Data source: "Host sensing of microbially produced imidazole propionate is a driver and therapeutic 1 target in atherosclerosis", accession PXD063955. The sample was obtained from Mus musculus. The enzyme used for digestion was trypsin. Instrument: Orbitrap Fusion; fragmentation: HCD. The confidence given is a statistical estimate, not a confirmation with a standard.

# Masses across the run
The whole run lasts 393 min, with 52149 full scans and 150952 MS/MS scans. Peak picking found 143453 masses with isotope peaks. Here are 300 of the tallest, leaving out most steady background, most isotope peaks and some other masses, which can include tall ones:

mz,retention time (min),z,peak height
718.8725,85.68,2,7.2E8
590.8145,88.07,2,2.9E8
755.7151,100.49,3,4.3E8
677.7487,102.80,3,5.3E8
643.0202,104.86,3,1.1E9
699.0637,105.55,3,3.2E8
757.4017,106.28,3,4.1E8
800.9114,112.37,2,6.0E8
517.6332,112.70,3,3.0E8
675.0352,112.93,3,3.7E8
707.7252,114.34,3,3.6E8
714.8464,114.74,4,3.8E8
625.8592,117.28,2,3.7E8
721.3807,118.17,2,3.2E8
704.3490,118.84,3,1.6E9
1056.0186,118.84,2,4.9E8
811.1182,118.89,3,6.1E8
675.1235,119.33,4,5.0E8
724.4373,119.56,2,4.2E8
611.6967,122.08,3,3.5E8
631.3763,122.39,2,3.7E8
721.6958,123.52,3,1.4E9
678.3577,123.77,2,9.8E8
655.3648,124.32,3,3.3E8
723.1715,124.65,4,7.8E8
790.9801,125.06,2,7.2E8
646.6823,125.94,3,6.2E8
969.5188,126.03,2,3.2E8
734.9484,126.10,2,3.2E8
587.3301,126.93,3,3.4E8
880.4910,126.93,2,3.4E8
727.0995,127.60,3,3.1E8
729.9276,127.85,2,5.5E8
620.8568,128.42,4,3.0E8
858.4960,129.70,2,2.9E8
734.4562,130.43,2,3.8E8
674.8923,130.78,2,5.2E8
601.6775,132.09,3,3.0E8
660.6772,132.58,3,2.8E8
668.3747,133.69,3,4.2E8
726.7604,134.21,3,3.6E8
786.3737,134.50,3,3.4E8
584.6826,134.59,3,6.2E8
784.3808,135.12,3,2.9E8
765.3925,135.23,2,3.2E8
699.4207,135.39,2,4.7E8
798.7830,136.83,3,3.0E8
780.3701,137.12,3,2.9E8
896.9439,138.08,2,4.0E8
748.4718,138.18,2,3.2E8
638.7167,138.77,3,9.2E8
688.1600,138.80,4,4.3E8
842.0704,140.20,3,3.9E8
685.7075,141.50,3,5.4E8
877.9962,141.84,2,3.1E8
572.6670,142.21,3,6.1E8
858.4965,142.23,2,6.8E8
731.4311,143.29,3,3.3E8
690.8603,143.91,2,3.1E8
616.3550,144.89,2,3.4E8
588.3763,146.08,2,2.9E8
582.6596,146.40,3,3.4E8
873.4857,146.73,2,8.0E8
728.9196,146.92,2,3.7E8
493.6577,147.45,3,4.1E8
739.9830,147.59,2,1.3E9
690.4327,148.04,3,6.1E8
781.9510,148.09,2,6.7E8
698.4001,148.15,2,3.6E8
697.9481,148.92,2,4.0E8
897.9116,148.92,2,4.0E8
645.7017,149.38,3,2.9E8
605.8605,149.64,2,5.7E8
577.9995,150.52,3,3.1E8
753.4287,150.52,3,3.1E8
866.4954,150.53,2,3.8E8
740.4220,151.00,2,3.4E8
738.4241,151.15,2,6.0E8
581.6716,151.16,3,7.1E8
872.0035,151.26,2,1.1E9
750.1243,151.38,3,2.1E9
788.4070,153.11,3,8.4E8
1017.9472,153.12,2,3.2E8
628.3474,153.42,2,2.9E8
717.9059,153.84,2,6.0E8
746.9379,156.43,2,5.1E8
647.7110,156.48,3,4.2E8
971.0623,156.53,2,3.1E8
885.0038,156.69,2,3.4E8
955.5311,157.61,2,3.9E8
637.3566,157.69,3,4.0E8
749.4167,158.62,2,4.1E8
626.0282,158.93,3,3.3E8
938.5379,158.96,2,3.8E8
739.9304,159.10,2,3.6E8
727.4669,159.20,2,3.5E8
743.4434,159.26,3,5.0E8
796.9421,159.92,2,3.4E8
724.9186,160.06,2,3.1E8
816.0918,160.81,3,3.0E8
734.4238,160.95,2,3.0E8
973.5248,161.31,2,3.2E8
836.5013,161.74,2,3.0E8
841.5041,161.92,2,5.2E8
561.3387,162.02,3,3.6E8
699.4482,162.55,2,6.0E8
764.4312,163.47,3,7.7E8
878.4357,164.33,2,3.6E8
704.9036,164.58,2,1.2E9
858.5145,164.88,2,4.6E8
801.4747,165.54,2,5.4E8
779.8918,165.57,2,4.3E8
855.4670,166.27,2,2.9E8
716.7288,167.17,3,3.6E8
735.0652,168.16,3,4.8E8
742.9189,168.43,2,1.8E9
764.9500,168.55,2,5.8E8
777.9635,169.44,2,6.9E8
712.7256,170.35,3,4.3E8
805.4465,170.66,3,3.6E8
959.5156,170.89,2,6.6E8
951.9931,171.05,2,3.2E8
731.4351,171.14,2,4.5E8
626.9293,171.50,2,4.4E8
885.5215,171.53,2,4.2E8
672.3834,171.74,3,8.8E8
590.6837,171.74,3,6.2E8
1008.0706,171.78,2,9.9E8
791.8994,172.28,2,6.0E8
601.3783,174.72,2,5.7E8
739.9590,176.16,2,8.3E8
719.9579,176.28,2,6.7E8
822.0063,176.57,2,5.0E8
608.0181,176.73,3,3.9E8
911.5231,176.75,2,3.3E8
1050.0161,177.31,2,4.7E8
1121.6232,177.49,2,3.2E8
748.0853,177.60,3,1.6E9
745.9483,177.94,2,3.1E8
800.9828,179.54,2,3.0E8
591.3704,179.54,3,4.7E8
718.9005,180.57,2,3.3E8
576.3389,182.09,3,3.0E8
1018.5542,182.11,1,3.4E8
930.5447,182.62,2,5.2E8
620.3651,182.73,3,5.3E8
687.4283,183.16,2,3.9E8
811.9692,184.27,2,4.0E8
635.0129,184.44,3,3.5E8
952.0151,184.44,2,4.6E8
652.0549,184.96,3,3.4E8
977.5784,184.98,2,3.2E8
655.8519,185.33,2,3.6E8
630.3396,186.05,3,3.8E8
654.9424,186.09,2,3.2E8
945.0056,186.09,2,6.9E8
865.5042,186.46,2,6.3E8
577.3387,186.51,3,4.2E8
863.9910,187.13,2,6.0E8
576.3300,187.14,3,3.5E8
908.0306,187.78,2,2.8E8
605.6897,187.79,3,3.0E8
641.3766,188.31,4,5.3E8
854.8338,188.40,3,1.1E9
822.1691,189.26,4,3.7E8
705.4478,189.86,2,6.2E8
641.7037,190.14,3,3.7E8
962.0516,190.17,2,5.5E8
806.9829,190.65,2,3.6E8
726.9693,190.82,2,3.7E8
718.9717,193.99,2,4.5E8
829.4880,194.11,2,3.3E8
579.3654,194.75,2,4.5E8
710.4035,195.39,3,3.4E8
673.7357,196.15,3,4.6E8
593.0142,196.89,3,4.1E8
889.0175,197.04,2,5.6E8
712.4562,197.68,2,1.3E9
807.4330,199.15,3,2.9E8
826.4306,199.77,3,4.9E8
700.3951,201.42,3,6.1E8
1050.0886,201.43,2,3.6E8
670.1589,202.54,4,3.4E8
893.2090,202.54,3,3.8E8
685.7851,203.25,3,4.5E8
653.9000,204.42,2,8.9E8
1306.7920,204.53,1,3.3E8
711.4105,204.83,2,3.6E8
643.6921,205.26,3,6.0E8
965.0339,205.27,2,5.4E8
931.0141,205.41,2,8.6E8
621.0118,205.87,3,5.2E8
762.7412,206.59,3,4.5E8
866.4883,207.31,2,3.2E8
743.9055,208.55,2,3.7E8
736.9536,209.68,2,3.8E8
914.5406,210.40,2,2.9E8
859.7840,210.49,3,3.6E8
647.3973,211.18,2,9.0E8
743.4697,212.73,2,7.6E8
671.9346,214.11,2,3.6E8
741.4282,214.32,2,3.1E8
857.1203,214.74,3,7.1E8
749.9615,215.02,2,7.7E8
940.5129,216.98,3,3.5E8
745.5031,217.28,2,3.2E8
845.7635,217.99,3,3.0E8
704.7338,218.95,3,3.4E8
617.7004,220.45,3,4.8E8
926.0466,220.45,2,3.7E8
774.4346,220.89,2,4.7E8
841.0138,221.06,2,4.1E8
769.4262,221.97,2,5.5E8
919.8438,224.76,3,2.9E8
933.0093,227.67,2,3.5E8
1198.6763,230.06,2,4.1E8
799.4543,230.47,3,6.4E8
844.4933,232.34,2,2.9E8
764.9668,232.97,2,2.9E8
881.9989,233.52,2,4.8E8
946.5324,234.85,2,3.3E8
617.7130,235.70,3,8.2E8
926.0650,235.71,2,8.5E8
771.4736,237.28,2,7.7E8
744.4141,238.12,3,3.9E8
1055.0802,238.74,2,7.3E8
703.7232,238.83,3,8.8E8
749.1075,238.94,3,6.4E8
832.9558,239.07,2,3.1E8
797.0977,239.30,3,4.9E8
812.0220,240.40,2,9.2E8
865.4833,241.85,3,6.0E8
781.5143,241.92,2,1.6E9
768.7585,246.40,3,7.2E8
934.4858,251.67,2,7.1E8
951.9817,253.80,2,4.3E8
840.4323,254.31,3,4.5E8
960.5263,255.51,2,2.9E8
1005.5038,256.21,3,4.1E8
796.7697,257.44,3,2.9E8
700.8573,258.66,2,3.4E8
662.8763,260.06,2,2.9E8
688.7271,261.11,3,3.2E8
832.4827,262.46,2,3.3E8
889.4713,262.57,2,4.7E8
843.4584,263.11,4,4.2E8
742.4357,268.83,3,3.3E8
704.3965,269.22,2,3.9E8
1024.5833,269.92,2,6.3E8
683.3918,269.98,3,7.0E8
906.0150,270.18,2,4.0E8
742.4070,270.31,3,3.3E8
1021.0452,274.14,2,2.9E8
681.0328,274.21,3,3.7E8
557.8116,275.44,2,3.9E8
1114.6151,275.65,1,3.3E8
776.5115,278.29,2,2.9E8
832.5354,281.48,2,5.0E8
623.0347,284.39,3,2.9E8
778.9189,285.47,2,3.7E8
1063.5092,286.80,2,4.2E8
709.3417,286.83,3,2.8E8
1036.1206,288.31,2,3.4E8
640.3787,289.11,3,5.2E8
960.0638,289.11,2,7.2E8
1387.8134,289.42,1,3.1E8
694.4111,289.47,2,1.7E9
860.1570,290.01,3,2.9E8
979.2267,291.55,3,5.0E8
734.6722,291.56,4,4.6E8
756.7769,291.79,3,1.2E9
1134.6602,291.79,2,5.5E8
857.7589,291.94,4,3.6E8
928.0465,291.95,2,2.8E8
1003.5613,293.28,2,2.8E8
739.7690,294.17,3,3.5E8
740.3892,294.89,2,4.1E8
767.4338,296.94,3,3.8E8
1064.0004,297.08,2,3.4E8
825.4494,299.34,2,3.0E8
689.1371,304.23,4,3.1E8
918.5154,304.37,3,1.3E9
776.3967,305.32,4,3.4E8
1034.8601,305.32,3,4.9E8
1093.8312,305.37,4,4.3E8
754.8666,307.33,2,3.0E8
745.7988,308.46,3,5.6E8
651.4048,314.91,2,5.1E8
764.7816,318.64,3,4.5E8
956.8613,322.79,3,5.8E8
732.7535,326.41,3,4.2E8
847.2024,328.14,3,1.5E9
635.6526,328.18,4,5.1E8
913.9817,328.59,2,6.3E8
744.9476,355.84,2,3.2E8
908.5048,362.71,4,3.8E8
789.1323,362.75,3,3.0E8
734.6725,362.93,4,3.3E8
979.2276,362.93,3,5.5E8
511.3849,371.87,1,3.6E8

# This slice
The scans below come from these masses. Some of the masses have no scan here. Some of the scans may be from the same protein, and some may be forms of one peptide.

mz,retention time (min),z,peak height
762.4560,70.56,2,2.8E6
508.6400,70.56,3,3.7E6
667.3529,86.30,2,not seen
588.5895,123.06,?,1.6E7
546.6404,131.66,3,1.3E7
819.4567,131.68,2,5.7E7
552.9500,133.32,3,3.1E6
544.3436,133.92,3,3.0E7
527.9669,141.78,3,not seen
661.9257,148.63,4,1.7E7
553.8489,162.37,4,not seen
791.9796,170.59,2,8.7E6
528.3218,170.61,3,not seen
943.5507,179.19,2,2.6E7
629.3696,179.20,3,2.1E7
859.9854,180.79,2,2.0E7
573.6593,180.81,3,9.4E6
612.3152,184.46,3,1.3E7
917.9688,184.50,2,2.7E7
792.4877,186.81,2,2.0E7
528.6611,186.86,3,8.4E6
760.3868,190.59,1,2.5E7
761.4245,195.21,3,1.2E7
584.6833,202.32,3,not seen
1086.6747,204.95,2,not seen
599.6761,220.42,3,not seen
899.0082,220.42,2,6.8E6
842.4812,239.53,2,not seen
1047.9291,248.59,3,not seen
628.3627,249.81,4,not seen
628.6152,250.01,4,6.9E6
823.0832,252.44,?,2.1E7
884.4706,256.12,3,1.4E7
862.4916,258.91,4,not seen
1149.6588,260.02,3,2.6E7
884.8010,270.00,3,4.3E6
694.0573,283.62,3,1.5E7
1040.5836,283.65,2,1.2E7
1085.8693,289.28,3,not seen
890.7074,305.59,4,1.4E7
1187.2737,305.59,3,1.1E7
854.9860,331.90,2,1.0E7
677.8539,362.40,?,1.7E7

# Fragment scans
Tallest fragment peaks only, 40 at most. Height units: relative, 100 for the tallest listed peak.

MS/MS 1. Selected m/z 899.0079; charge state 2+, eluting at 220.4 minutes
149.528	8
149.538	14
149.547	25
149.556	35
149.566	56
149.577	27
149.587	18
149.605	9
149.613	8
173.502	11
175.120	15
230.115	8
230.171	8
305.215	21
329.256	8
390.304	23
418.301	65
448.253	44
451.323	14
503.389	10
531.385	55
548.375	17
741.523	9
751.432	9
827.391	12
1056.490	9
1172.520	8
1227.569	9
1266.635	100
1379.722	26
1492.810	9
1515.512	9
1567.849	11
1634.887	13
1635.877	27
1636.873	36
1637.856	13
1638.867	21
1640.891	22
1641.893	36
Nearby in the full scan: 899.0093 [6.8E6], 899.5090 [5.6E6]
Candidate peptides:
* [+304.2071]-LLPLTQYTDSSVR, confident, 99%
Protein: Protein HGH1 homolog (Hgh1, Q8C3I8)
Peak annotations: 175.120 y1; 448.253 y4; 827.391 y7; 1056.490 y9; 1266.635 y11; 1379.722 y12; 418.301 b1; 531.385 b2; 741.523 b4; 390.304 a1; 503.389 a2; 230.115 internal TQ; 305.215 tag ion

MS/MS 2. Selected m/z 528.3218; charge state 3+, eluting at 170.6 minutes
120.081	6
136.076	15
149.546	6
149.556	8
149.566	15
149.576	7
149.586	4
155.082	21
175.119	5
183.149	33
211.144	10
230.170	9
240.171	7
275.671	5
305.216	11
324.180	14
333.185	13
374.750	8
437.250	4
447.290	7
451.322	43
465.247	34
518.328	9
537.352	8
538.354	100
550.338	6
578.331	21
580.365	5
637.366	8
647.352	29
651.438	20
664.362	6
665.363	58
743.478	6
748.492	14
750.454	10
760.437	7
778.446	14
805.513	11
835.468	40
Candidate peptides:
* [+304.2071]-C[+57.0215]ISIGPISK[+304.2071], confident, 99%
Protein: Lanosterol synthase (Lss, Q8BLN5)
Peak annotations: 451.322 y1; 538.354 y2; 651.438 y3; 748.492 y4; 374.750 y4++; 805.513 y5; 465.247 b1; 578.331 b2; 665.363 b3; 778.446 b4; 835.468 b5; 647.352 b3-H2O; 760.437 b4-H2O; 437.250 a1; 550.338 a2; 637.366 a3; 750.454 a4; 155.082 internal GP; 183.149 internal PI-CO; 211.144 internal PI; 305.216 tag ion

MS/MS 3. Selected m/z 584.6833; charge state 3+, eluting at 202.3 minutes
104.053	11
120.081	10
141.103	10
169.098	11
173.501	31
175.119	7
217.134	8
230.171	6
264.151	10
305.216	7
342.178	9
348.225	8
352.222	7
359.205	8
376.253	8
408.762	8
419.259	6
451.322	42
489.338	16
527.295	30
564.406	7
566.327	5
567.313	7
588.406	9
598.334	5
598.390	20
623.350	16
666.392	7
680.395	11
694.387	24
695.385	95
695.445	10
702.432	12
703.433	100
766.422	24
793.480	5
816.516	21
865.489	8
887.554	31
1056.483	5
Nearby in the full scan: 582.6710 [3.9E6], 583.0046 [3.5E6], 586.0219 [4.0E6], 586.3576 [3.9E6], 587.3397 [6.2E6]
Candidate peptides:
* [+304.2071]-ALVDLAVAPAPAPSR, confident, 99%
Protein: Protein HGH1 homolog (Hgh1, Q8C3I8)
Peak annotations: 175.119 y1; 359.205 y3; 527.295 y5; 264.151 y5++; 598.334 y6; 695.385 y7; 766.422 y8; 865.489 y9; 376.253 b1; 489.338 b2; 588.406 b3; 703.433 b4; 816.516 b5; 887.554 b6; 342.178 y3-NH3; 623.350 y13-H2O++; 141.103 internal AP-CO; 169.098 internal AP; 305.216 tag ion

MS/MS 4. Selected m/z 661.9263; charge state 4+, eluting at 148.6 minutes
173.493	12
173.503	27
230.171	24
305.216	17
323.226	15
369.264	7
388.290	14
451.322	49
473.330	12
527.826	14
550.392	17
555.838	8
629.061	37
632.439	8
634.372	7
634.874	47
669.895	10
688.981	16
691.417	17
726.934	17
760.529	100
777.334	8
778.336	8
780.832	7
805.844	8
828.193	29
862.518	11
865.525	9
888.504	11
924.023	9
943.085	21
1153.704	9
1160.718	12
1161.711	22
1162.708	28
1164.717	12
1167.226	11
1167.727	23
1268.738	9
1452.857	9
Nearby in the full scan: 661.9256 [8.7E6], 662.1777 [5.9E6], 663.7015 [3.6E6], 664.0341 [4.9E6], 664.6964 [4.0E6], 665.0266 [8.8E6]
Candidate peptides:
* [+304.2071]-K[+304.2071]TSEVDLAK[+304.2071]PLVK[+304.2071], confident, 99%
Protein: Programmed cell death 6-interacting protein (Pdcd6ip, Q9WU78)
Peak annotations: 451.322 y1; 550.392 y2; 760.529 y4; 632.439 y6++; 688.981 y7++; 369.264 b1++; 527.826 b4++; 1153.704 b5; 1268.738 b6; 634.874 b6++; 691.417 b7++; 1452.857 b8; 726.934 b8++; 943.085 b9++; 629.061 b9+++; 305.216 tag ion

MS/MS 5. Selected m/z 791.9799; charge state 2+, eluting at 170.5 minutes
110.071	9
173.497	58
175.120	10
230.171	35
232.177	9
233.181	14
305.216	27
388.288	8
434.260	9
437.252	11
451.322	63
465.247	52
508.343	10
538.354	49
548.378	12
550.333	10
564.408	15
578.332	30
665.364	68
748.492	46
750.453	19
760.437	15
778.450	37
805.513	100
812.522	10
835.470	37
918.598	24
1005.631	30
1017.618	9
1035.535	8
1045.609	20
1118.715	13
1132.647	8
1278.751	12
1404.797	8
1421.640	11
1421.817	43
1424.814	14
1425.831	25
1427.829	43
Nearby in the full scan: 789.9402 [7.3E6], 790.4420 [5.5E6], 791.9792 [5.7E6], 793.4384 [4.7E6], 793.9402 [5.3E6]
Same neutral mass as scan 2, in a different charge state and at about the same time. Shared peaks include that scan's b2, b3, b4, b5, y1, y2, y4 and y5.
Candidate peptides:
* [+304.2071]-C[+57.0215]ISIGPISK[+304.2071], confident, 99%
Protein: Lanosterol synthase (Lss, Q8BLN5)
Peak annotations: 451.322 y1; 538.354 y2; 748.492 y4; 805.513 y5; 918.598 y6; 1005.631 y7; 1118.715 y8; 465.247 b1; 578.332 b2; 665.364 b3; 778.450 b4; 835.470 b5; 1045.609 b7; 1132.647 b8; 760.437 b4-H2O; 437.252 a1; 550.333 a2; 750.453 a4; 1017.618 a7; 305.216 tag ion

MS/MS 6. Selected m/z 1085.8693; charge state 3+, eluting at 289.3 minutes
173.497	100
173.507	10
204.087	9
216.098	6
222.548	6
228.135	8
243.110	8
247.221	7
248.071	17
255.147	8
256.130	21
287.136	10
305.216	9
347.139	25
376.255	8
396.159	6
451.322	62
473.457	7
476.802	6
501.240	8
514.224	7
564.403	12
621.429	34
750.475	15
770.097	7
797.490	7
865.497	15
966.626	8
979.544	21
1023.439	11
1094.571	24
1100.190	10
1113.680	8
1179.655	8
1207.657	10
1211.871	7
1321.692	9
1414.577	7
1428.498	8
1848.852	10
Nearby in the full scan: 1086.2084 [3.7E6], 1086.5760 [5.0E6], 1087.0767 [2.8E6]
Candidate peptides:
* SC[+57.0215]VLFNC[+57.0215]AALASQIAAEQNLDNDEGLK[+304.2071], probable, 90%
Protein: Programmed cell death 6-interacting protein (Pdcd6ip, Q9WU78)
Peak annotations: 451.322 y1; 564.403 y2; 621.429 y3; 750.475 y4; 865.497 y5; 979.544 y6; 1094.571 y7; 1207.657 y8; 1321.692 y9; 248.071 b2; 347.139 b3; 1023.439 b9; 216.098 internal SQ; 228.135 internal NL; 243.110 internal QN; 287.136 internal ASQ; 305.216 tag ion

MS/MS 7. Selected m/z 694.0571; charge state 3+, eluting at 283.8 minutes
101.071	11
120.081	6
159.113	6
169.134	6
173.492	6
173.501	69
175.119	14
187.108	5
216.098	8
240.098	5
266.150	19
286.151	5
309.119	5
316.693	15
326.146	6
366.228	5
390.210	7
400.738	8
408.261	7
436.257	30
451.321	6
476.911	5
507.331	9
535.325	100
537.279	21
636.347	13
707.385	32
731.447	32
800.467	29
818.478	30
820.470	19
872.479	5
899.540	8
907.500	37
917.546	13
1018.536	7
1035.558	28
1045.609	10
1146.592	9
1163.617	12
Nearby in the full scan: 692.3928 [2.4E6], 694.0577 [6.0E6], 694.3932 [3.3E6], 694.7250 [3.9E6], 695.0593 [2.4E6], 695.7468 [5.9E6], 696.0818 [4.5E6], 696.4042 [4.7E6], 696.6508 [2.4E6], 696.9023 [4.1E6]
Candidate peptides:
* [+304.2071]-MVPVSVQQSLAVFSQR, confident, 99%
Protein: Programmed cell death 6-interacting protein (Pdcd6ip, Q9WU78)
Peak annotations: 175.119 y1; 390.210 y3; 537.279 y4; 636.347 y5; 707.385 y6; 820.470 y7; 907.500 y8; 1035.558 y9; 1163.617 y10; 436.257 b1; 535.325 b2; 731.447 b4; 818.478 b5; 917.546 b6; 1045.609 b7; 286.151 y2-NH3; 1018.536 y9-NH3; 1146.592 y10-NH3; 800.467 b5-H2O; 899.540 b6-H2O; 408.261 a1; 507.331 a2; 159.113 internal VS-CO; 187.108 internal VS; 216.098 internal QS; 101.071 imm. Q; 120.081 imm. F

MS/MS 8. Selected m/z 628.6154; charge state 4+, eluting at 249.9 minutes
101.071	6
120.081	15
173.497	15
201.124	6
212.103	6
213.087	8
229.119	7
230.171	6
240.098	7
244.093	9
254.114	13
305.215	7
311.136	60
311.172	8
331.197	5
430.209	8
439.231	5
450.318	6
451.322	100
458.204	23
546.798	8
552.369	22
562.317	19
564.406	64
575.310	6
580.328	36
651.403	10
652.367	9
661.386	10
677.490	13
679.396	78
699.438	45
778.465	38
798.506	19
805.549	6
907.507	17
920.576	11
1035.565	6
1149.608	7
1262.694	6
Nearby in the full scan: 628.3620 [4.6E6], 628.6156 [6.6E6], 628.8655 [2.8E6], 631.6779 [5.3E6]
Candidate peptides:
* [+304.2071]-STSVVEQGGIQTVDQLIK[+304.2071] with an M+1 precursor, confident, 99%
Protein: Programmed cell death 6-interacting protein (Pdcd6ip, Q9WU78)
Peak annotations: 451.322 y1; 564.406 y2; 677.490 y3; 805.549 y4; 920.576 y5; 580.328 b3; 679.396 b4; 778.465 b5; 907.507 b6; 1035.565 b7; 1149.608 b9; 1262.694 b10; 562.317 b3-H2O; 661.386 b4-H2O; 651.403 a4; 201.124 internal TV; 229.119 internal VE; 244.093 internal DQ; 101.071 imm. Q; 305.215 tag ion

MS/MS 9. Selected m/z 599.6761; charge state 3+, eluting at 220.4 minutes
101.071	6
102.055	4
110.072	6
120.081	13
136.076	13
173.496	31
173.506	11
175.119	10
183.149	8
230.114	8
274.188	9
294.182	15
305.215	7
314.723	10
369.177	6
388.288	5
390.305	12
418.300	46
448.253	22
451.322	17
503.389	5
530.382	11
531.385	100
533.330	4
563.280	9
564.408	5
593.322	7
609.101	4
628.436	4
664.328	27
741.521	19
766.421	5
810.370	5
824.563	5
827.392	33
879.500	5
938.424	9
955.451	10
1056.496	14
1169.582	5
Same neutral mass as scan 1, at another charge and at about the same time. Shared peaks include scan 1's b1, b2, b4, y1, y4, y7 and y9.
Candidate peptides:
* [+304.2071]-LLPLTQYTDSSVR, confident, 99%
Protein: Protein HGH1 homolog (Hgh1, Q8C3I8)
Peak annotations: 175.119 y1; 274.188 y2; 448.253 y4; 563.280 y5; 664.328 y6; 827.392 y7; 955.451 y8; 1056.496 y9; 1169.582 y10; 418.300 b1; 531.385 b2; 628.436 b3; 741.521 b4; 810.370 y7-NH3; 938.424 y8-NH3; 824.563 b5-H2O; 390.305 a1; 503.389 a2; 230.114 internal TQ; 101.071 imm. Q; 136.076 imm. Y; 305.215 tag ion

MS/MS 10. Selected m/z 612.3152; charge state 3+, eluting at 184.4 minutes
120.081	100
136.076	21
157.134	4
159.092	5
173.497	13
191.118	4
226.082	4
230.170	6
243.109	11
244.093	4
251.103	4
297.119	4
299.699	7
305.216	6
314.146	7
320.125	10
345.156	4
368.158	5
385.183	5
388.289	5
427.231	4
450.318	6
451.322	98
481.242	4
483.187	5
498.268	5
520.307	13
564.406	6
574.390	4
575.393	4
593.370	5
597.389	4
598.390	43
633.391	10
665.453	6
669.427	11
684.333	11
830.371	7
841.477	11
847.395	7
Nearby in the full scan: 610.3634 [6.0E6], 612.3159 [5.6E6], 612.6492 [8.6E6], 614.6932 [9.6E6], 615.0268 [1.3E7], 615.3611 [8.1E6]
Candidate peptides:
* LANQAADYFGDAFK[+304.2071], confident, 99%
Protein: Programmed cell death 6-interacting protein (Pdcd6ip, Q9WU78)
Peak annotations: 451.322 y1; 598.390 y2; 299.699 y2++; 669.427 y3; 841.477 y5; 427.231 b4; 498.268 b5; 684.333 b7; 847.395 b8; 481.242 b5-NH3; 830.371 b8-NH3; 157.134 a2; 243.109 internal NQ; 244.093 internal GDA; 314.146 internal ANQ; 320.125 internal FGD; 385.183 internal ANQA; 483.187 internal DYFG; 120.081 imm. F; 136.076 imm. Y; 305.216 tag ion

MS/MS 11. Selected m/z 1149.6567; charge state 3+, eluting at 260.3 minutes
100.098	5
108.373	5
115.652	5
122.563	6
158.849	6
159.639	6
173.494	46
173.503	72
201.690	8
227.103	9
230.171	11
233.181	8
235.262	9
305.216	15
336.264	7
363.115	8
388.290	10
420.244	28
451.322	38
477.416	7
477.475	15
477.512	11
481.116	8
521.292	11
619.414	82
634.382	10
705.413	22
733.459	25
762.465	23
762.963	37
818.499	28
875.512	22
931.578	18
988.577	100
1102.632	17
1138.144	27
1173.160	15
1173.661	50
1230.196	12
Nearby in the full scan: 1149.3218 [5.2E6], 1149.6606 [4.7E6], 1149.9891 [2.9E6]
Candidate peptides:
* [+304.2071]-DTIALLC[+57.0215]K[+304.2071]PEPELN[+0.9840]AAIPSANPAK[+304.2071], likely, 65%
* [+304.2071]-DTIALLC[+57.0215]K[+304.2071]PEPELNAAIPSANPAK[+304.2071] with an M+1 precursor, unlikely, 30%
The 1 Da shift has two readings: isotope or deamidation.
Protein: Programmed cell death 6-interacting protein (Pdcd6ip, Q9WU78)
Peak annotations, taking the likeliest candidate: 451.322 y1; 619.414 y3; 733.459 y4; 988.577 y7; 420.244 b1; 521.292 b2; 634.382 b3; 705.413 b4; 818.499 b5; 931.578 b6; 762.465 b8++; 875.512 b10++; 1138.144 b15++; 1173.661 b16++; 1230.196 b17++; 227.103 internal PE; 305.216 tag ion; 762.963 b8++ M+1

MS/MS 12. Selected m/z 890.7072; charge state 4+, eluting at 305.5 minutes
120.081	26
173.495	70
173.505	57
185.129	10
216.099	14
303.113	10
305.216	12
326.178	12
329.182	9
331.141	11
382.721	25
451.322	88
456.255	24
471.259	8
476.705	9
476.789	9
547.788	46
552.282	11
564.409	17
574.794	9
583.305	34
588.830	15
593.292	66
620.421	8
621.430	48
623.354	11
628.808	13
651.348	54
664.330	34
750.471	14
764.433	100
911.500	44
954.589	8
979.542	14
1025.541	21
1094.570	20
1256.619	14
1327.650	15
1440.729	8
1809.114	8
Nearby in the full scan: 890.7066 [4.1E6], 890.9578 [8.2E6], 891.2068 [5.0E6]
Relative to scan 6, the neutral mass is about 304.21 Da heavier. Recurring here: scan 6's y1, y2, y3, y4, y6 and y7. Shifted by that mass: that scan's b2 to 552.282, b3 to 651.348, b9 to 1327.650.
Candidate peptides:
* [+304.2071]-SC[+57.0215]VLFNC[+57.0215]AALASQIAAEQNLDNDEGLK[+304.2071], confident, 99%
Protein: Programmed cell death 6-interacting protein (Pdcd6ip, Q9WU78)
Peak annotations: 451.322 y1; 564.409 y2; 621.430 y3; 750.471 y4; 979.542 y6; 1094.570 y7; 547.788 y7++; 552.282 b2; 651.348 b3; 764.433 b4; 911.500 b5; 1025.541 b6; 1256.619 b8; 1327.650 b9; 1440.729 b10; 623.354 a3; 185.129 internal AL; 216.099 internal SQ; 303.113 internal C[+57.0215]AA; 329.182 internal SQI; 120.081 imm. F; 305.216 tag ion

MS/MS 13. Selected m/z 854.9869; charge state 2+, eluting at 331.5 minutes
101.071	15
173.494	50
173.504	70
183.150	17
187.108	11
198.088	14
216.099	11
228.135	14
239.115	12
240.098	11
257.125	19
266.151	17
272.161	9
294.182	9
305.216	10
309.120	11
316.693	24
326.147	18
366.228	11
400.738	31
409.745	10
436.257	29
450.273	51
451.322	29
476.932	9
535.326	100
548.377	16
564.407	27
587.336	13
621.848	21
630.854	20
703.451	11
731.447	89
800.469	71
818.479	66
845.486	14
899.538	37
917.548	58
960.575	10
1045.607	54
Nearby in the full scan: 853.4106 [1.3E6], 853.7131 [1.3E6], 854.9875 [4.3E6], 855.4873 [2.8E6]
Compared with scan 7, the neutral mass is about 371.19 Da lighter. Shared peaks include that scan's b1, b2, b4, b5, b6 and b7.
Candidate peptides:
* [+304.2071]-MVPVSVQQSLAVF, confident, 99%
Protein: Programmed cell death 6-interacting protein (Pdcd6ip, Q9WU78)
Peak annotations: 436.257 b1; 535.326 b2; 731.447 b4; 818.479 b5; 917.548 b6; 1045.607 b7; 800.469 b5-H2O; 899.538 b6-H2O; 703.451 a4; 187.108 internal VS; 198.088 internal QS-H2O; 216.099 internal QS; 228.135 internal VQ; 257.125 internal QQ; 272.161 internal SLA; 101.071 imm. Q; 305.216 tag ion

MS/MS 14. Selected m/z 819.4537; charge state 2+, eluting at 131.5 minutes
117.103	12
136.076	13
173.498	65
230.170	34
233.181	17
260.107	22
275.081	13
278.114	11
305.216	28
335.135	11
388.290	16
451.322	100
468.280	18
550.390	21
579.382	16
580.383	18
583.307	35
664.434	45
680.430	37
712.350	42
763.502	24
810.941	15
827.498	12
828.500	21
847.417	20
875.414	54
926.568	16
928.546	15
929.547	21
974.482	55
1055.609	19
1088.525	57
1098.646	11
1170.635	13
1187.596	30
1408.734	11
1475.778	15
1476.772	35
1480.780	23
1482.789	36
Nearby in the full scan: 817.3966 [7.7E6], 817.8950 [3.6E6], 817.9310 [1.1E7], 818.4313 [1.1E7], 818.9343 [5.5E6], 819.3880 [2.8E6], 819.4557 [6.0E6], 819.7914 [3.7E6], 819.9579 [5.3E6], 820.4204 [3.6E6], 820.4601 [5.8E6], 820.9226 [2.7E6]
Candidate peptides:
* [+304.2071]-YDEYVNVK[+304.2071], confident, 99%
Protein: Programmed cell death 6-interacting protein (Pdcd6ip, Q9WU78)
Peak annotations: 451.322 y1; 550.390 y2; 664.434 y3; 763.502 y4; 926.568 y5; 1055.609 y6; 1170.635 y7; 468.280 b1; 583.307 b2; 712.350 b3; 875.414 b4; 974.482 b5; 1088.525 b6; 1187.596 b7; 847.417 a4; 810.941 prec-NH3++; 136.076 imm. Y; 305.216 tag ion

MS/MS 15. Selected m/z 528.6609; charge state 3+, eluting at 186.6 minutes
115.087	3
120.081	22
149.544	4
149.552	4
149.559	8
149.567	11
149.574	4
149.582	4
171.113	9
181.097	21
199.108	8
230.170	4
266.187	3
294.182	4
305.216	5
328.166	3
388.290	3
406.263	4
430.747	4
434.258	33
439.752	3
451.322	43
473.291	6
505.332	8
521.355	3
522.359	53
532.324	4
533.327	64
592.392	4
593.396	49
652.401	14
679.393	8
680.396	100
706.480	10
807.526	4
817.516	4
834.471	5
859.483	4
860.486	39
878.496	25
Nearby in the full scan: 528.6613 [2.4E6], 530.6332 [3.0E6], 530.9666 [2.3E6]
Candidate peptides:
* [+304.2071]-EVFPTLAAK[+304.2071], confident, 99%
Protein: Programmed cell death 6-interacting protein (Pdcd6ip, Q9WU78)
Peak annotations: 451.322 y1; 522.359 y2; 593.396 y3; 706.480 y4; 807.526 y5; 434.258 b1; 533.327 b2; 680.396 b3; 878.496 b5; 860.486 b5-H2O; 406.263 a1; 505.332 a2; 652.401 a3; 171.113 internal PT-CO; 181.097 internal PT-H2O; 199.108 internal PT; 120.081 imm. F; 305.216 tag ion

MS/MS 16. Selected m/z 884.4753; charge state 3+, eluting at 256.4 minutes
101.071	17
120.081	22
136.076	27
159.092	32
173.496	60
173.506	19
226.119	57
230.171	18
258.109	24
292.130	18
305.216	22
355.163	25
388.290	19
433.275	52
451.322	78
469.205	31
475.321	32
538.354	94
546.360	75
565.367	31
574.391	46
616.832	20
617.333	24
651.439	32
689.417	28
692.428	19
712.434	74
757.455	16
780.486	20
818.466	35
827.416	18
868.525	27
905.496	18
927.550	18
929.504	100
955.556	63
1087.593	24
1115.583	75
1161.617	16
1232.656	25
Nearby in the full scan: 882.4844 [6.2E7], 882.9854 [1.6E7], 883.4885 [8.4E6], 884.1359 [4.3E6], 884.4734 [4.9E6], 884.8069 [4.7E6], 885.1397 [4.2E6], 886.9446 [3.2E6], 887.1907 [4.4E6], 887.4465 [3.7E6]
Candidate peptides:
* [+304.2071]-QLPNGDWPQENISGVFNK[+304.2071], confident, 99%
Protein: Lanosterol synthase (Lss, Q8BLN5)
Peak annotations: 451.322 y1; 565.367 y2; 712.434 y3; 868.525 y5; 955.556 y6; 433.275 b1; 546.360 b2; 757.455 b4; 929.504 b6; 1115.583 b7; 1087.593 a7; 226.119 internal PQ; 258.109 internal QE; 355.163 internal PQE; 469.205 internal PQEN; 101.071 imm. Q; 120.081 imm. F; 159.092 imm. W; 305.216 tag ion

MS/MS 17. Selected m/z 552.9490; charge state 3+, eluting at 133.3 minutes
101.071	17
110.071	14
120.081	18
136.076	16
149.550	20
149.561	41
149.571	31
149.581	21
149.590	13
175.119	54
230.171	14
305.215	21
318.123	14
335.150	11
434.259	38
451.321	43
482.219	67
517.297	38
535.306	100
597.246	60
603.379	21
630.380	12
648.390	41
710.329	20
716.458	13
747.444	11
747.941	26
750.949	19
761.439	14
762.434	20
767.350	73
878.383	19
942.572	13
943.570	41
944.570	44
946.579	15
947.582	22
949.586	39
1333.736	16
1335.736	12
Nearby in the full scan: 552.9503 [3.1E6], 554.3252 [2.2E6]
Candidate peptides:
* [+304.2071]-ETLNQGLDFC[+57.0215]R, confident, 99%
Protein: Lanosterol synthase (Lss, Q8BLN5)
Peak annotations: 175.119 y1; 335.150 y2; 482.219 y3; 597.246 y4; 710.329 y5; 767.350 y6; 434.259 b1; 535.306 b2; 648.390 b3; 762.434 b4; 318.123 y2-NH3; 878.383 y7-NH3; 517.297 b2-H2O; 630.380 b3-H2O; 101.071 imm. Q; 120.081 imm. F; 305.215 tag ion

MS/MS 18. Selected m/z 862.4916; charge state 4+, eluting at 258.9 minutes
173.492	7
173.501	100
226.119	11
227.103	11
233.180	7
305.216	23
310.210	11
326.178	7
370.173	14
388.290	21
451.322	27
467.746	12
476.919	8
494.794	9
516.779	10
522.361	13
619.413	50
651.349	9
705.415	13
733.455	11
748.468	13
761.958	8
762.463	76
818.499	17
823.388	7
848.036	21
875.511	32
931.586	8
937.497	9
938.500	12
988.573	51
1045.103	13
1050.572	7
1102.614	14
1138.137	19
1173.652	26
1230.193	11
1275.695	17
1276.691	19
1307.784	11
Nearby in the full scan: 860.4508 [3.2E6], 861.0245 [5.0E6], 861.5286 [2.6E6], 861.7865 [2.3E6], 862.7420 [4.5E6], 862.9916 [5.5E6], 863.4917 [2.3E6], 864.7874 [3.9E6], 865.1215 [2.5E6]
Candidate peptides:
* [+304.2071]-DTIALLC[+57.0215]K[+304.2071]PEPELN[+0.9840]AAIPSANPAK[+304.2071], confident, 98%
Protein: Programmed cell death 6-interacting protein (Pdcd6ip, Q9WU78)
Peak annotations: 451.322 y1; 522.361 y2; 619.413 y3; 310.210 y3++; 733.455 y4; 988.573 y7; 494.794 y7++; 705.415 b4; 818.499 b5; 931.586 b6; 762.463 b8++; 875.511 b10++; 1045.103 b13++; 1102.614 b14++; 1138.137 b15++; 1173.652 b16++; 1230.193 b17++; 227.103 internal PE; 370.173 internal PSAN; 305.216 tag ion

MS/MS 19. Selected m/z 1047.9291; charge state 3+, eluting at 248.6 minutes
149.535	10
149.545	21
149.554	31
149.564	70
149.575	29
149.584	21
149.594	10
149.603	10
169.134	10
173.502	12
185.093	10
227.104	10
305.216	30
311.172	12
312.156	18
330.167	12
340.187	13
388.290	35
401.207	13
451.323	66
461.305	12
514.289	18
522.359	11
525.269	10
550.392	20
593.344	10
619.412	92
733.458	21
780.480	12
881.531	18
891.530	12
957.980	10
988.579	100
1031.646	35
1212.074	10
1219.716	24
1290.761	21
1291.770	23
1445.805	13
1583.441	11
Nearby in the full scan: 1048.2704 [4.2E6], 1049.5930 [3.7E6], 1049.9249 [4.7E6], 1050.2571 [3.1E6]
Against scan 18, this peptide measures about 305.17 Da lighter. The peaks in common include that scan's y1, y2, y3, y4 and y7.
Candidate peptides:
* DTIALLC[+57.0215]K[+304.2071]PEPELNAAIPSANPAK[+304.2071], probable, 90%
Protein: Programmed cell death 6-interacting protein (Pdcd6ip, Q9WU78)
Peak annotations: 451.323 y1; 522.359 y2; 619.412 y3; 733.458 y4; 891.530 y6; 988.579 y7; 330.167 b3; 401.207 b4; 514.289 b5; 1219.716 b8; 1445.805 b10; 312.156 b3-H2O; 185.093 internal PS; 227.104 internal PE; 340.187 internal PEL; 525.269 internal PELNA; 593.344 internal C[+57.0215]K[+304.2071]; 305.216 tag ion

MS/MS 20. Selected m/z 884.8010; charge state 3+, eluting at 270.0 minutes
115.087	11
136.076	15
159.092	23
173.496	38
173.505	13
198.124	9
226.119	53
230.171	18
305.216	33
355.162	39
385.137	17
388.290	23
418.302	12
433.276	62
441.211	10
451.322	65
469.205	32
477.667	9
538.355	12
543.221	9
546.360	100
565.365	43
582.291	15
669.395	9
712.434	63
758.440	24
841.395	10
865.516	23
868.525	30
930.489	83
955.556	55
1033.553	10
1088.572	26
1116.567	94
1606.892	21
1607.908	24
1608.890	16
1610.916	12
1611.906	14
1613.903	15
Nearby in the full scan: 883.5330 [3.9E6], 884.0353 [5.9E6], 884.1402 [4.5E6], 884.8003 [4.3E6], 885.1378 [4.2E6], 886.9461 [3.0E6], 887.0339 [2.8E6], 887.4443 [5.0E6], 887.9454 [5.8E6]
Compared with scan 16, this peptide measures about 0.98 Da heavier. The peaks in common include scan 16's b1, b2, y1, y2, y3, y5 and y6. Shifted by that mass: that scan's b4 to 758.440, b6 to 930.489, b7 to 1116.567.
Candidate peptides:
* [+304.2071]-QLPN[+0.9840]GDWPQENISGVFNK[+304.2071], confident, 98%
Protein: Lanosterol synthase (Lss, Q8BLN5)
Peak annotations: 451.322 y1; 565.365 y2; 712.434 y3; 868.525 y5; 955.556 y6; 433.276 b1; 546.360 b2; 758.440 b4; 930.489 b6; 1116.567 b7; 1088.572 a7; 198.124 internal PQ-CO; 226.119 internal PQ; 355.162 internal PQE; 385.137 internal PN[+0.9840]GD; 469.205 internal PQEN; 582.291 internal PQENI; 159.092 imm. W; 305.216 tag ion

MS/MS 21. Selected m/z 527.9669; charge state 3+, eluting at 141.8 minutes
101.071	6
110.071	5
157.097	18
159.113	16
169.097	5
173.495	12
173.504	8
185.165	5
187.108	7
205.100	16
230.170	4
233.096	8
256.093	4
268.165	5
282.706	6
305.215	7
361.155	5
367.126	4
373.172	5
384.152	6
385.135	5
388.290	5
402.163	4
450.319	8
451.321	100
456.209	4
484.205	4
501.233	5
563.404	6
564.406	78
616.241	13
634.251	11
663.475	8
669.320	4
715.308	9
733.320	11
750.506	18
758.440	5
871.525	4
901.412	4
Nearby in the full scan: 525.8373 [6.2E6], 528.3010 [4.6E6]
Candidate peptides:
* TMQGSEVVSVLK[+304.2071], confident, 99%
Protein: Programmed cell death 6-interacting protein (Pdcd6ip, Q9WU78)
Peak annotations: 451.321 y1; 564.406 y2; 282.706 y2++; 663.475 y3; 750.506 y4; 233.096 b2; 361.155 b3; 634.251 b6; 733.320 b7; 616.241 b6-H2O; 715.308 b7-H2O; 901.412 b9-H2O; 205.100 a2; 159.113 internal VS-CO; 169.097 internal VS-H2O; 187.108 internal VS; 373.172 internal GSEV; 402.163 internal QGSE; 101.071 imm. Q; 305.215 tag ion

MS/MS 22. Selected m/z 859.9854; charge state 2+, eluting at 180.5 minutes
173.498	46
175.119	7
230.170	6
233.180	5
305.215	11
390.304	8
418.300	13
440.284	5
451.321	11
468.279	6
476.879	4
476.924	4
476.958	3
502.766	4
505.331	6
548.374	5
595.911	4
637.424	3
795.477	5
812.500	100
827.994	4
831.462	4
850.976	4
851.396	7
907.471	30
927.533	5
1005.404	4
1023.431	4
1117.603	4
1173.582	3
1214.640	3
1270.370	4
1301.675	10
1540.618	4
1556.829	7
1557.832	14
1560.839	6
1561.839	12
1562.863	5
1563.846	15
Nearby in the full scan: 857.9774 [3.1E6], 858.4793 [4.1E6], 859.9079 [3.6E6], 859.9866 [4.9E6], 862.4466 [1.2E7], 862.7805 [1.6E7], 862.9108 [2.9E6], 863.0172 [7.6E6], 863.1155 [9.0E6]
Candidate peptides:
* [+304.2071]-LSASEDPLVQSLR, confident, 99%
Protein: Lanosterol synthase (Lss, Q8BLN5)
Peak annotations: 175.119 y1; 812.500 y7; 927.533 y8; 1214.640 y11; 1301.675 y12; 418.300 b1; 505.331 b2; 907.471 b6; 1117.603 b8; 795.477 y7-NH3; 390.304 a1; 548.374 a3; 850.976 prec-H2O++; 305.215 tag ion

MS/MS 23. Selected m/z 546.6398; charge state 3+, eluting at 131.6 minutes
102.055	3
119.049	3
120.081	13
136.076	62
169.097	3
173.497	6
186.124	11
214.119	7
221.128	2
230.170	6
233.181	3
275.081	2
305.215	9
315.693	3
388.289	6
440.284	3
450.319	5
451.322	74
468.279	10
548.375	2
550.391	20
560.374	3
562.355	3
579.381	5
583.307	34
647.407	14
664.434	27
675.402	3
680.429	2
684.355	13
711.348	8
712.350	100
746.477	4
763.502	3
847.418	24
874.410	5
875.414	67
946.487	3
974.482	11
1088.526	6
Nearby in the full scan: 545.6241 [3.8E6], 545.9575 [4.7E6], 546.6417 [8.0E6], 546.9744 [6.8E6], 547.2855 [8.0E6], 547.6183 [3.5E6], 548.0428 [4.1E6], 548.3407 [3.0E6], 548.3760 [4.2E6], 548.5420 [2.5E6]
Same neutral mass as scan 14, at another charge and at about the same time. Recurring here: scan 14's b3, b4, b5, b6, y1, y2, y3 and y4.
Candidate peptides:
* [+304.2071]-YDEYVNVK[+304.2071], confident, 99%
Protein: Programmed cell death 6-interacting protein (Pdcd6ip, Q9WU78)
Peak annotations: 451.322 y1; 550.391 y2; 664.434 y3; 763.502 y4; 468.279 b1; 583.307 b2; 712.350 b3; 875.414 b4; 974.482 b5; 1088.526 b6; 647.407 y3-NH3; 746.477 y4-NH3; 440.284 a1; 684.355 a3; 847.418 a4; 946.487 a5; 186.124 internal VN-CO; 214.119 internal VN; 102.055 imm. E; 136.076 imm. Y; 305.215 tag ion

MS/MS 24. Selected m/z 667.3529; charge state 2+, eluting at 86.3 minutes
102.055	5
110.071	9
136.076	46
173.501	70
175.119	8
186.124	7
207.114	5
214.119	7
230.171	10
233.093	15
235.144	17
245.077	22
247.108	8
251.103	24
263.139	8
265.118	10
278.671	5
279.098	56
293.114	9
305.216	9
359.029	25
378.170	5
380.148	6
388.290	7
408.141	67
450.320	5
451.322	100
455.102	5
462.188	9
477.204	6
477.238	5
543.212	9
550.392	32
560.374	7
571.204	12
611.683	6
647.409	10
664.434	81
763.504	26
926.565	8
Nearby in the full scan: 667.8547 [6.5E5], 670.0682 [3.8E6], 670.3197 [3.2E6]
Compared with scan 14, this peptide measures about 304.20 Da lighter. Recurring here: that scan's y1, y2, y3, y4 and y5. Moved by the same mass: that scan's b2 to 279.098, b3 to 408.141, b4 to 571.204.
Candidate peptides:
* YDEYVNVK[+304.2071], confident, 99%
Protein: Programmed cell death 6-interacting protein (Pdcd6ip, Q9WU78)
Peak annotations: 451.322 y1; 550.392 y2; 664.434 y3; 763.504 y4; 926.565 y5; 279.098 b2; 408.141 b3; 571.204 b4; 647.409 y3-NH3; 251.103 a2; 380.148 a3; 543.212 a4; 186.124 internal VN-CO; 214.119 internal VN; 235.144 internal YV-CO; 245.077 internal DE; 263.139 internal YV; 265.118 internal EY-CO; 293.114 internal EY; 102.055 imm. E; 136.076 imm. Y; 305.216 tag ion

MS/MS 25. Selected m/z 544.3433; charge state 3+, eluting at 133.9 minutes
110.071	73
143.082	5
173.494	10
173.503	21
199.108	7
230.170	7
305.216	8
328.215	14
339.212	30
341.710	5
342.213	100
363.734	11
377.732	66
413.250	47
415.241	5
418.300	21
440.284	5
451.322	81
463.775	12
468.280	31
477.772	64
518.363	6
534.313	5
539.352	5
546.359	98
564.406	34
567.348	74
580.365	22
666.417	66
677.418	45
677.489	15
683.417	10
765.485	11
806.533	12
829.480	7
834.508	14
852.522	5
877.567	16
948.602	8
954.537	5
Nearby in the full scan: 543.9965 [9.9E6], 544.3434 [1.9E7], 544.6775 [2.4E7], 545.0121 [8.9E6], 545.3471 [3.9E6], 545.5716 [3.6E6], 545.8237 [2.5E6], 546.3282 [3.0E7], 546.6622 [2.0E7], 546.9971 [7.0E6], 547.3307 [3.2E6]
Candidate peptides:
* [+304.2071]-LQHAAELIK[+304.2071], confident, 99%
Protein: Programmed cell death 6-interacting protein (Pdcd6ip, Q9WU78)
Peak annotations: 451.322 y1; 564.406 y2; 677.489 y3; 806.533 y4; 877.567 y5; 948.602 y6; 418.300 b1; 546.359 b2; 683.417 b3; 342.213 b3++; 377.732 b4++; 413.250 b5++; 954.537 b6; 477.772 b6++; 534.313 b7++; 518.363 a2; 143.082 internal AA; 110.071 imm. H; 305.216 tag ion
Probable second peptide in the scan: [+304.2071]-YVVVSTPEK[+304.2071] (3+), giving 567.348 b2; 580.365 y2; 666.417 b3; 677.418 y3; 765.485 b4; 852.522 b5

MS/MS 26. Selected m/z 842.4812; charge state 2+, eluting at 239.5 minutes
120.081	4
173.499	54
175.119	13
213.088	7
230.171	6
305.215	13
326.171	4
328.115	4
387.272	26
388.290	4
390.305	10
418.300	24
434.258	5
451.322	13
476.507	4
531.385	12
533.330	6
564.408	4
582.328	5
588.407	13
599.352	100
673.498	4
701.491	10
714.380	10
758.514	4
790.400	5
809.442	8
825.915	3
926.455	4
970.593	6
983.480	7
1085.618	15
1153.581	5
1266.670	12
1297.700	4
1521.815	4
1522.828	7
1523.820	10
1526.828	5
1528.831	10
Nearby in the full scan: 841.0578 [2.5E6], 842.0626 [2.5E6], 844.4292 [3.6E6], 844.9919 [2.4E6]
Candidate peptides:
* [+304.2071]-ILGIGPDDPDLVR, confident, 99%
Protein: Lanosterol synthase (Lss, Q8BLN5)
Peak annotations: 175.119 y1; 387.272 y3; 599.352 y5; 714.380 y6; 926.455 y8; 983.480 y9; 1153.581 y11; 1266.670 y12; 418.300 b1; 531.385 b2; 588.407 b3; 701.491 b4; 758.514 b5; 970.593 b7; 1085.618 b8; 1297.700 b10; 582.328 y5-NH3; 390.305 a1; 673.498 a4; 213.088 internal PD; 326.171 internal PDL; 328.115 internal PDD; 305.215 tag ion

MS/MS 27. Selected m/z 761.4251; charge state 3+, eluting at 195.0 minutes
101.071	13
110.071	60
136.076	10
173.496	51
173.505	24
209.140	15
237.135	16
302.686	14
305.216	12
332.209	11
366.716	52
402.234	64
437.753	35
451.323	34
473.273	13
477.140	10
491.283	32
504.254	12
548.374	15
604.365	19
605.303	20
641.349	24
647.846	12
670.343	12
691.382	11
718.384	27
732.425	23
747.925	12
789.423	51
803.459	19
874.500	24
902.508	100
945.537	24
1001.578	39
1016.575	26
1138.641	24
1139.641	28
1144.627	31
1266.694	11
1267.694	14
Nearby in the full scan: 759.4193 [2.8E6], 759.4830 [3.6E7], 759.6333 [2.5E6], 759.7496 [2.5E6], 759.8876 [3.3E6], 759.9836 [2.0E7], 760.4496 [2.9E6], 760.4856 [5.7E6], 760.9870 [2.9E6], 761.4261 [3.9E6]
Candidate peptides:
* [+304.2071]-ADLQAAAAQHVLALTGAGSGR, confident, 99%
Protein: Protein HGH1 homolog (Hgh1, Q8C3I8)
Peak annotations: 504.254 y6; 605.303 y7; 718.384 y8; 789.423 y9; 902.508 y10; 1001.578 y11; 1138.641 y12; 1266.694 y13; 491.283 b2; 604.365 b3; 732.425 b4; 803.459 b5; 874.500 b6; 945.537 b7; 1016.575 b8; 1144.627 b9; 641.349 b10++; 473.273 b2-H2O; 209.140 internal HV-CO; 237.135 internal HV; 101.071 imm. Q; 110.071 imm. H; 305.216 tag ion; 1139.641 y12 M+1; 1267.694 y13 M+1

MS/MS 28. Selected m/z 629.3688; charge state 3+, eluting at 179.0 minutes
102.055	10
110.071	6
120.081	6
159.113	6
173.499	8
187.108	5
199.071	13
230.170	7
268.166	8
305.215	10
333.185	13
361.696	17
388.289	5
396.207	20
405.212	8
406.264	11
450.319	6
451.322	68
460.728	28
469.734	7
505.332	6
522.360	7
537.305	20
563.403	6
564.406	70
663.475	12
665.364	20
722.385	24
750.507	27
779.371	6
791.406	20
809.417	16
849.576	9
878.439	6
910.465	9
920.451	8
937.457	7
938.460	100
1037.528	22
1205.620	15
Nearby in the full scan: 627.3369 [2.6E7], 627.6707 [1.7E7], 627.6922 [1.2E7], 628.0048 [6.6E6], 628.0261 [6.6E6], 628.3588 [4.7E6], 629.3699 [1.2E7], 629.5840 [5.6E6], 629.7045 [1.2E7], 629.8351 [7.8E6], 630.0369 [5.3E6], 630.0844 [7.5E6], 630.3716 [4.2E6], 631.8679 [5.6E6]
Compared with scan 21, the neutral mass is about 304.21 Da heavier. The peaks in common include scan 21's y1, y2, y3 and y4. Shifted by that mass: scan 21's b2 to 537.305, b3 to 665.364, b6 to 938.460, b7 to 1037.528.
Candidate peptides:
* [+304.2071]-TMQGSEVVSVLK[+304.2071], confident, 99%
Protein: Programmed cell death 6-interacting protein (Pdcd6ip, Q9WU78)
Peak annotations: 451.322 y1; 564.406 y2; 663.475 y3; 750.507 y4; 849.576 y5; 406.264 b1; 537.305 b2; 665.364 b3; 722.385 b4; 809.417 b5; 938.460 b6; 1037.528 b7; 791.406 b5-H2O; 920.451 b6-H2O; 1205.620 b9-H2O; 910.465 a6; 159.113 internal VS-CO; 187.108 internal VS; 102.055 imm. E; 305.215 tag ion

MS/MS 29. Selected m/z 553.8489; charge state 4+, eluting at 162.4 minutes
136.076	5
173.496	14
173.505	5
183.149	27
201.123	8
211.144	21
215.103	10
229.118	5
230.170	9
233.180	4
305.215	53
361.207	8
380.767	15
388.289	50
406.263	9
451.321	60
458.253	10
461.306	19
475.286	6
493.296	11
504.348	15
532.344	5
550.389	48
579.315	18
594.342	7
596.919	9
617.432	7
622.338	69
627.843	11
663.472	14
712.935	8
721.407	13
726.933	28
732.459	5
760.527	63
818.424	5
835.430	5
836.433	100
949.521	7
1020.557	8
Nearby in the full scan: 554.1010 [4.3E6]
Against scan 4, this peptide measures about 432.31 Da lighter. Recurring here: that scan's y1, y2 and y4. Shifted by that mass, divided by the ion's charge: that scan's b5 to 721.407 (b4 here), b6 to 836.433 (b5 here), b8 to 1020.557 (b7 here), b9++ to 726.933 (b8++ here).
Candidate peptides:
* [+304.2071]-TSEVDLAK[+304.2071]PLVK[+304.2071], confident, 99%
Protein: Programmed cell death 6-interacting protein (Pdcd6ip, Q9WU78)
Peak annotations: 451.321 y1; 550.389 y2; 663.472 y3; 760.527 y4; 380.767 y4++; 596.919 y5++; 406.263 b1; 493.296 b2; 622.338 b3; 721.407 b4; 836.433 b5; 949.521 b6; 1020.557 b7; 726.933 b8++; 475.286 b2-H2O; 818.424 b5-H2O; 594.342 a3; 183.149 internal PL-CO; 201.123 internal EV-CO; 211.144 internal PL; 215.103 internal VD; 229.118 internal EV; 504.348 internal AK[+304.2071]; 617.432 internal LAK[+304.2071]; 732.459 internal DLAK[+304.2071]; 305.215 tag ion

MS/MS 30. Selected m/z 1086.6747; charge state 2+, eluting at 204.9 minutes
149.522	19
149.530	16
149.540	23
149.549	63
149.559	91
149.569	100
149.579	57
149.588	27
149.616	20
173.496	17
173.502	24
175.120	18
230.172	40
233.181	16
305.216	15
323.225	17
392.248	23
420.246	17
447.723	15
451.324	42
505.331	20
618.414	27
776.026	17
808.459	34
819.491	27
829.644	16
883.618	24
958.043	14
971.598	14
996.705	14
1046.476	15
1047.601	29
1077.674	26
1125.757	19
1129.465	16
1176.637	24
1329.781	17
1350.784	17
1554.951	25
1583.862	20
Candidate peptides:
* [+304.2071]-SLLSNLDEIK[+304.2071]K[+304.2071], confident, 99%
Protein: Programmed cell death 6-interacting protein (Pdcd6ip, Q9WU78)
Peak annotations: 451.324 y1; 883.618 y2; 996.705 y3; 1125.757 y4; 1554.951 y8; 392.248 b1; 505.331 b2; 618.414 b3; 819.491 b5; 1047.601 b7; 1176.637 b8; 1077.674 prec-H2O++; 305.216 tag ion

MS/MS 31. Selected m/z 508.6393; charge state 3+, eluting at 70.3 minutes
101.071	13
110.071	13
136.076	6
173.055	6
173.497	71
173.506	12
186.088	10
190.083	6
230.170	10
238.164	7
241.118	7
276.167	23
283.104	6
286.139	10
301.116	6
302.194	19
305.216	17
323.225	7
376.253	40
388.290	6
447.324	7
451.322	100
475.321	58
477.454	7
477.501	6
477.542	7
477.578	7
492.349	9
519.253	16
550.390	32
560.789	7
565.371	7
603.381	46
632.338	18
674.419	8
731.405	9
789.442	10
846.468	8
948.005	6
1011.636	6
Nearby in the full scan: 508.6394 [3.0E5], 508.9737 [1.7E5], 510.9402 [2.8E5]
Candidate peptides:
* [+304.2071]-AVQADGQVK[+304.2071], confident, 99%
Protein: Programmed cell death 6-interacting protein (Pdcd6ip, Q9WU78)
Peak annotations: 451.322 y1; 550.390 y2; 376.253 b1; 475.321 b2; 603.381 b3; 674.419 b4; 789.442 b5; 846.468 b6; 447.324 a2; 173.055 internal DG; 186.088 internal GQ; 301.116 internal DGQ; 101.071 imm. Q; 305.216 tag ion

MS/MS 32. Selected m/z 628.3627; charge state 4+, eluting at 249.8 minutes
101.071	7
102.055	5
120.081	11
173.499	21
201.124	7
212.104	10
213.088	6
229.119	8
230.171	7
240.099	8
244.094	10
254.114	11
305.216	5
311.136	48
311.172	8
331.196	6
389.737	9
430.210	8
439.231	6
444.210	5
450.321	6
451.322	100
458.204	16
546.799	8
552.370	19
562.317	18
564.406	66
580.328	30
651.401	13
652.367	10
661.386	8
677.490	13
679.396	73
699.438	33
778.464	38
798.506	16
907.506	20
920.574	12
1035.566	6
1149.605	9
Candidate peptides:
* [+304.2071]-STSVVEQGGIQTVDQLIK[+304.2071], confident, 99%
Protein: Programmed cell death 6-interacting protein (Pdcd6ip, Q9WU78)
Peak annotations: 451.322 y1; 564.406 y2; 677.490 y3; 920.574 y5; 580.328 b3; 679.396 b4; 778.464 b5; 907.506 b6; 1035.566 b7; 1149.605 b9; 562.317 b3-H2O; 661.386 b4-H2O; 651.401 a4; 201.124 internal TV; 229.119 internal VE; 244.094 internal DQ; 444.210 internal QTVD; 101.071 imm. Q; 102.055 imm. E; 305.216 tag ion

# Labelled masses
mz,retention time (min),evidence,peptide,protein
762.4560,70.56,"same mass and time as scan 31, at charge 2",[+304.2071]-AVQADGQVK[+304.2071],Pdcd6ip
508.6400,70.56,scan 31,[+304.2071]-AVQADGQVK[+304.2071],Pdcd6ip
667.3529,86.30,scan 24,YDEYVNVK[+304.2071],Pdcd6ip
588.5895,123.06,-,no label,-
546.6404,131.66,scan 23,[+304.2071]-YDEYVNVK[+304.2071],Pdcd6ip
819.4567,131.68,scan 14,[+304.2071]-YDEYVNVK[+304.2071],Pdcd6ip
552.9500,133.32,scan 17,[+304.2071]-ETLNQGLDFC[+57.0215]R,Lss
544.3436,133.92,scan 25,[+304.2071]-LQHAAELIK[+304.2071],Pdcd6ip
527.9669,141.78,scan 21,TMQGSEVVSVLK[+304.2071],Pdcd6ip
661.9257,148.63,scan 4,[+304.2071]-K[+304.2071]TSEVDLAK[+304.2071]PLVK[+304.2071],Pdcd6ip
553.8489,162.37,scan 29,[+304.2071]-TSEVDLAK[+304.2071]PLVK[+304.2071],Pdcd6ip
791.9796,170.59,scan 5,[+304.2071]-C[+57.0215]ISIGPISK[+304.2071],Lss
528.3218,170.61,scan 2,[+304.2071]-C[+57.0215]ISIGPISK[+304.2071],Lss
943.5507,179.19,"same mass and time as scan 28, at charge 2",[+304.2071]-TMQGSEVVSVLK[+304.2071],Pdcd6ip
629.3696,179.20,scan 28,[+304.2071]-TMQGSEVVSVLK[+304.2071],Pdcd6ip
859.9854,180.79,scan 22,[+304.2071]-LSASEDPLVQSLR,Lss
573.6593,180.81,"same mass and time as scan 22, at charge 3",[+304.2071]-LSASEDPLVQSLR,Lss
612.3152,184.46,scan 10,LANQAADYFGDAFK[+304.2071],Pdcd6ip
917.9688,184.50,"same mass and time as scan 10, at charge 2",LANQAADYFGDAFK[+304.2071],Pdcd6ip
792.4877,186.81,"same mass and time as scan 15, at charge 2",[+304.2071]-EVFPTLAAK[+304.2071],Pdcd6ip
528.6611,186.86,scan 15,[+304.2071]-EVFPTLAAK[+304.2071],Pdcd6ip
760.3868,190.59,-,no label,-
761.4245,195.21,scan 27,[+304.2071]-ADLQAAAAQHVLALTGAGSGR,Hgh1
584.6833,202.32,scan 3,[+304.2071]-ALVDLAVAPAPAPSR,Hgh1
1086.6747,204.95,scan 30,[+304.2071]-SLLSNLDEIK[+304.2071]K[+304.2071],Pdcd6ip
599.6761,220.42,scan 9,[+304.2071]-LLPLTQYTDSSVR,Hgh1
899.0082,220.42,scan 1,[+304.2071]-LLPLTQYTDSSVR,Hgh1
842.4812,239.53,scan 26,[+304.2071]-ILGIGPDDPDLVR,Lss
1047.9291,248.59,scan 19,DTIALLC[+57.0215]K[+304.2071]PEPELNAAIPSANPAK[+304.2071],Pdcd6ip
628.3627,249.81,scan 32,[+304.2071]-STSVVEQGGIQTVDQLIK[+304.2071],Pdcd6ip
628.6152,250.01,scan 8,[+304.2071]-STSVVEQGGIQTVDQLIK[+304.2071] with an M+1 precursor,Pdcd6ip
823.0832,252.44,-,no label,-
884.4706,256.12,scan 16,[+304.2071]-QLPNGDWPQENISGVFNK[+304.2071],Lss
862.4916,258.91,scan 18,[+304.2071]-DTIALLC[+57.0215]K[+304.2071]PEPELN[+0.9840]AAIPSANPAK[+304.2071],Pdcd6ip
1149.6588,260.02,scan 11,[+304.2071]-DTIALLC[+57.0215]K[+304.2071]PEPELN[+0.9840]AAIPSANPAK[+304.2071] (uncertain),Pdcd6ip
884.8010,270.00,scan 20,[+304.2071]-QLPN[+0.9840]GDWPQENISGVFNK[+304.2071],Lss
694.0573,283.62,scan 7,[+304.2071]-MVPVSVQQSLAVFSQR,Pdcd6ip
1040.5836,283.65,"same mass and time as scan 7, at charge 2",[+304.2071]-MVPVSVQQSLAVFSQR,Pdcd6ip
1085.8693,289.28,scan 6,SC[+57.0215]VLFNC[+57.0215]AALASQIAAEQNLDNDEGLK[+304.2071],Pdcd6ip
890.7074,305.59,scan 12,[+304.2071]-SC[+57.0215]VLFNC[+57.0215]AALASQIAAEQNLDNDEGLK[+304.2071],Pdcd6ip
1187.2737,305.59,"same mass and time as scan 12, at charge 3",[+304.2071]-SC[+57.0215]VLFNC[+57.0215]AALASQIAAEQNLDNDEGLK[+304.2071],Pdcd6ip
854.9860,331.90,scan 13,[+304.2071]-MVPVSVQQSLAVF,Pdcd6ip
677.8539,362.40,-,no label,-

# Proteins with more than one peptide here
- Scans 1, 3, 9 and 27: 3 peptides of Protein HGH1 homolog (Hgh1, Q8C3I8). These scans cover residues 40-60, 72-86 and 211-223 of its 393 residues.
- Scans 2, 5, 16, 17, 20, 22 and 26: 5 peptides of Lanosterol synthase (Lss, Q8BLN5). These scans cover residues 164-176, 249-261, 333-341, 559-569 and 682-699 of its 733 residues.
- Scans 4, 6, 7, 8, 10, 11, 12, 13, 14, 15, 18, 19, 21, 23, 24, 25, 28, 29, 30, 31 and 32: 14 peptides of Programmed cell death 6-interacting protein (Pdcd6ip, Q9WU78). These scans cover residues 11-23, 121-147, 216-229, 240-248, 277-285, 291-298, 358-373, 421-438, 502-510 and 518-564 of its 869 residues.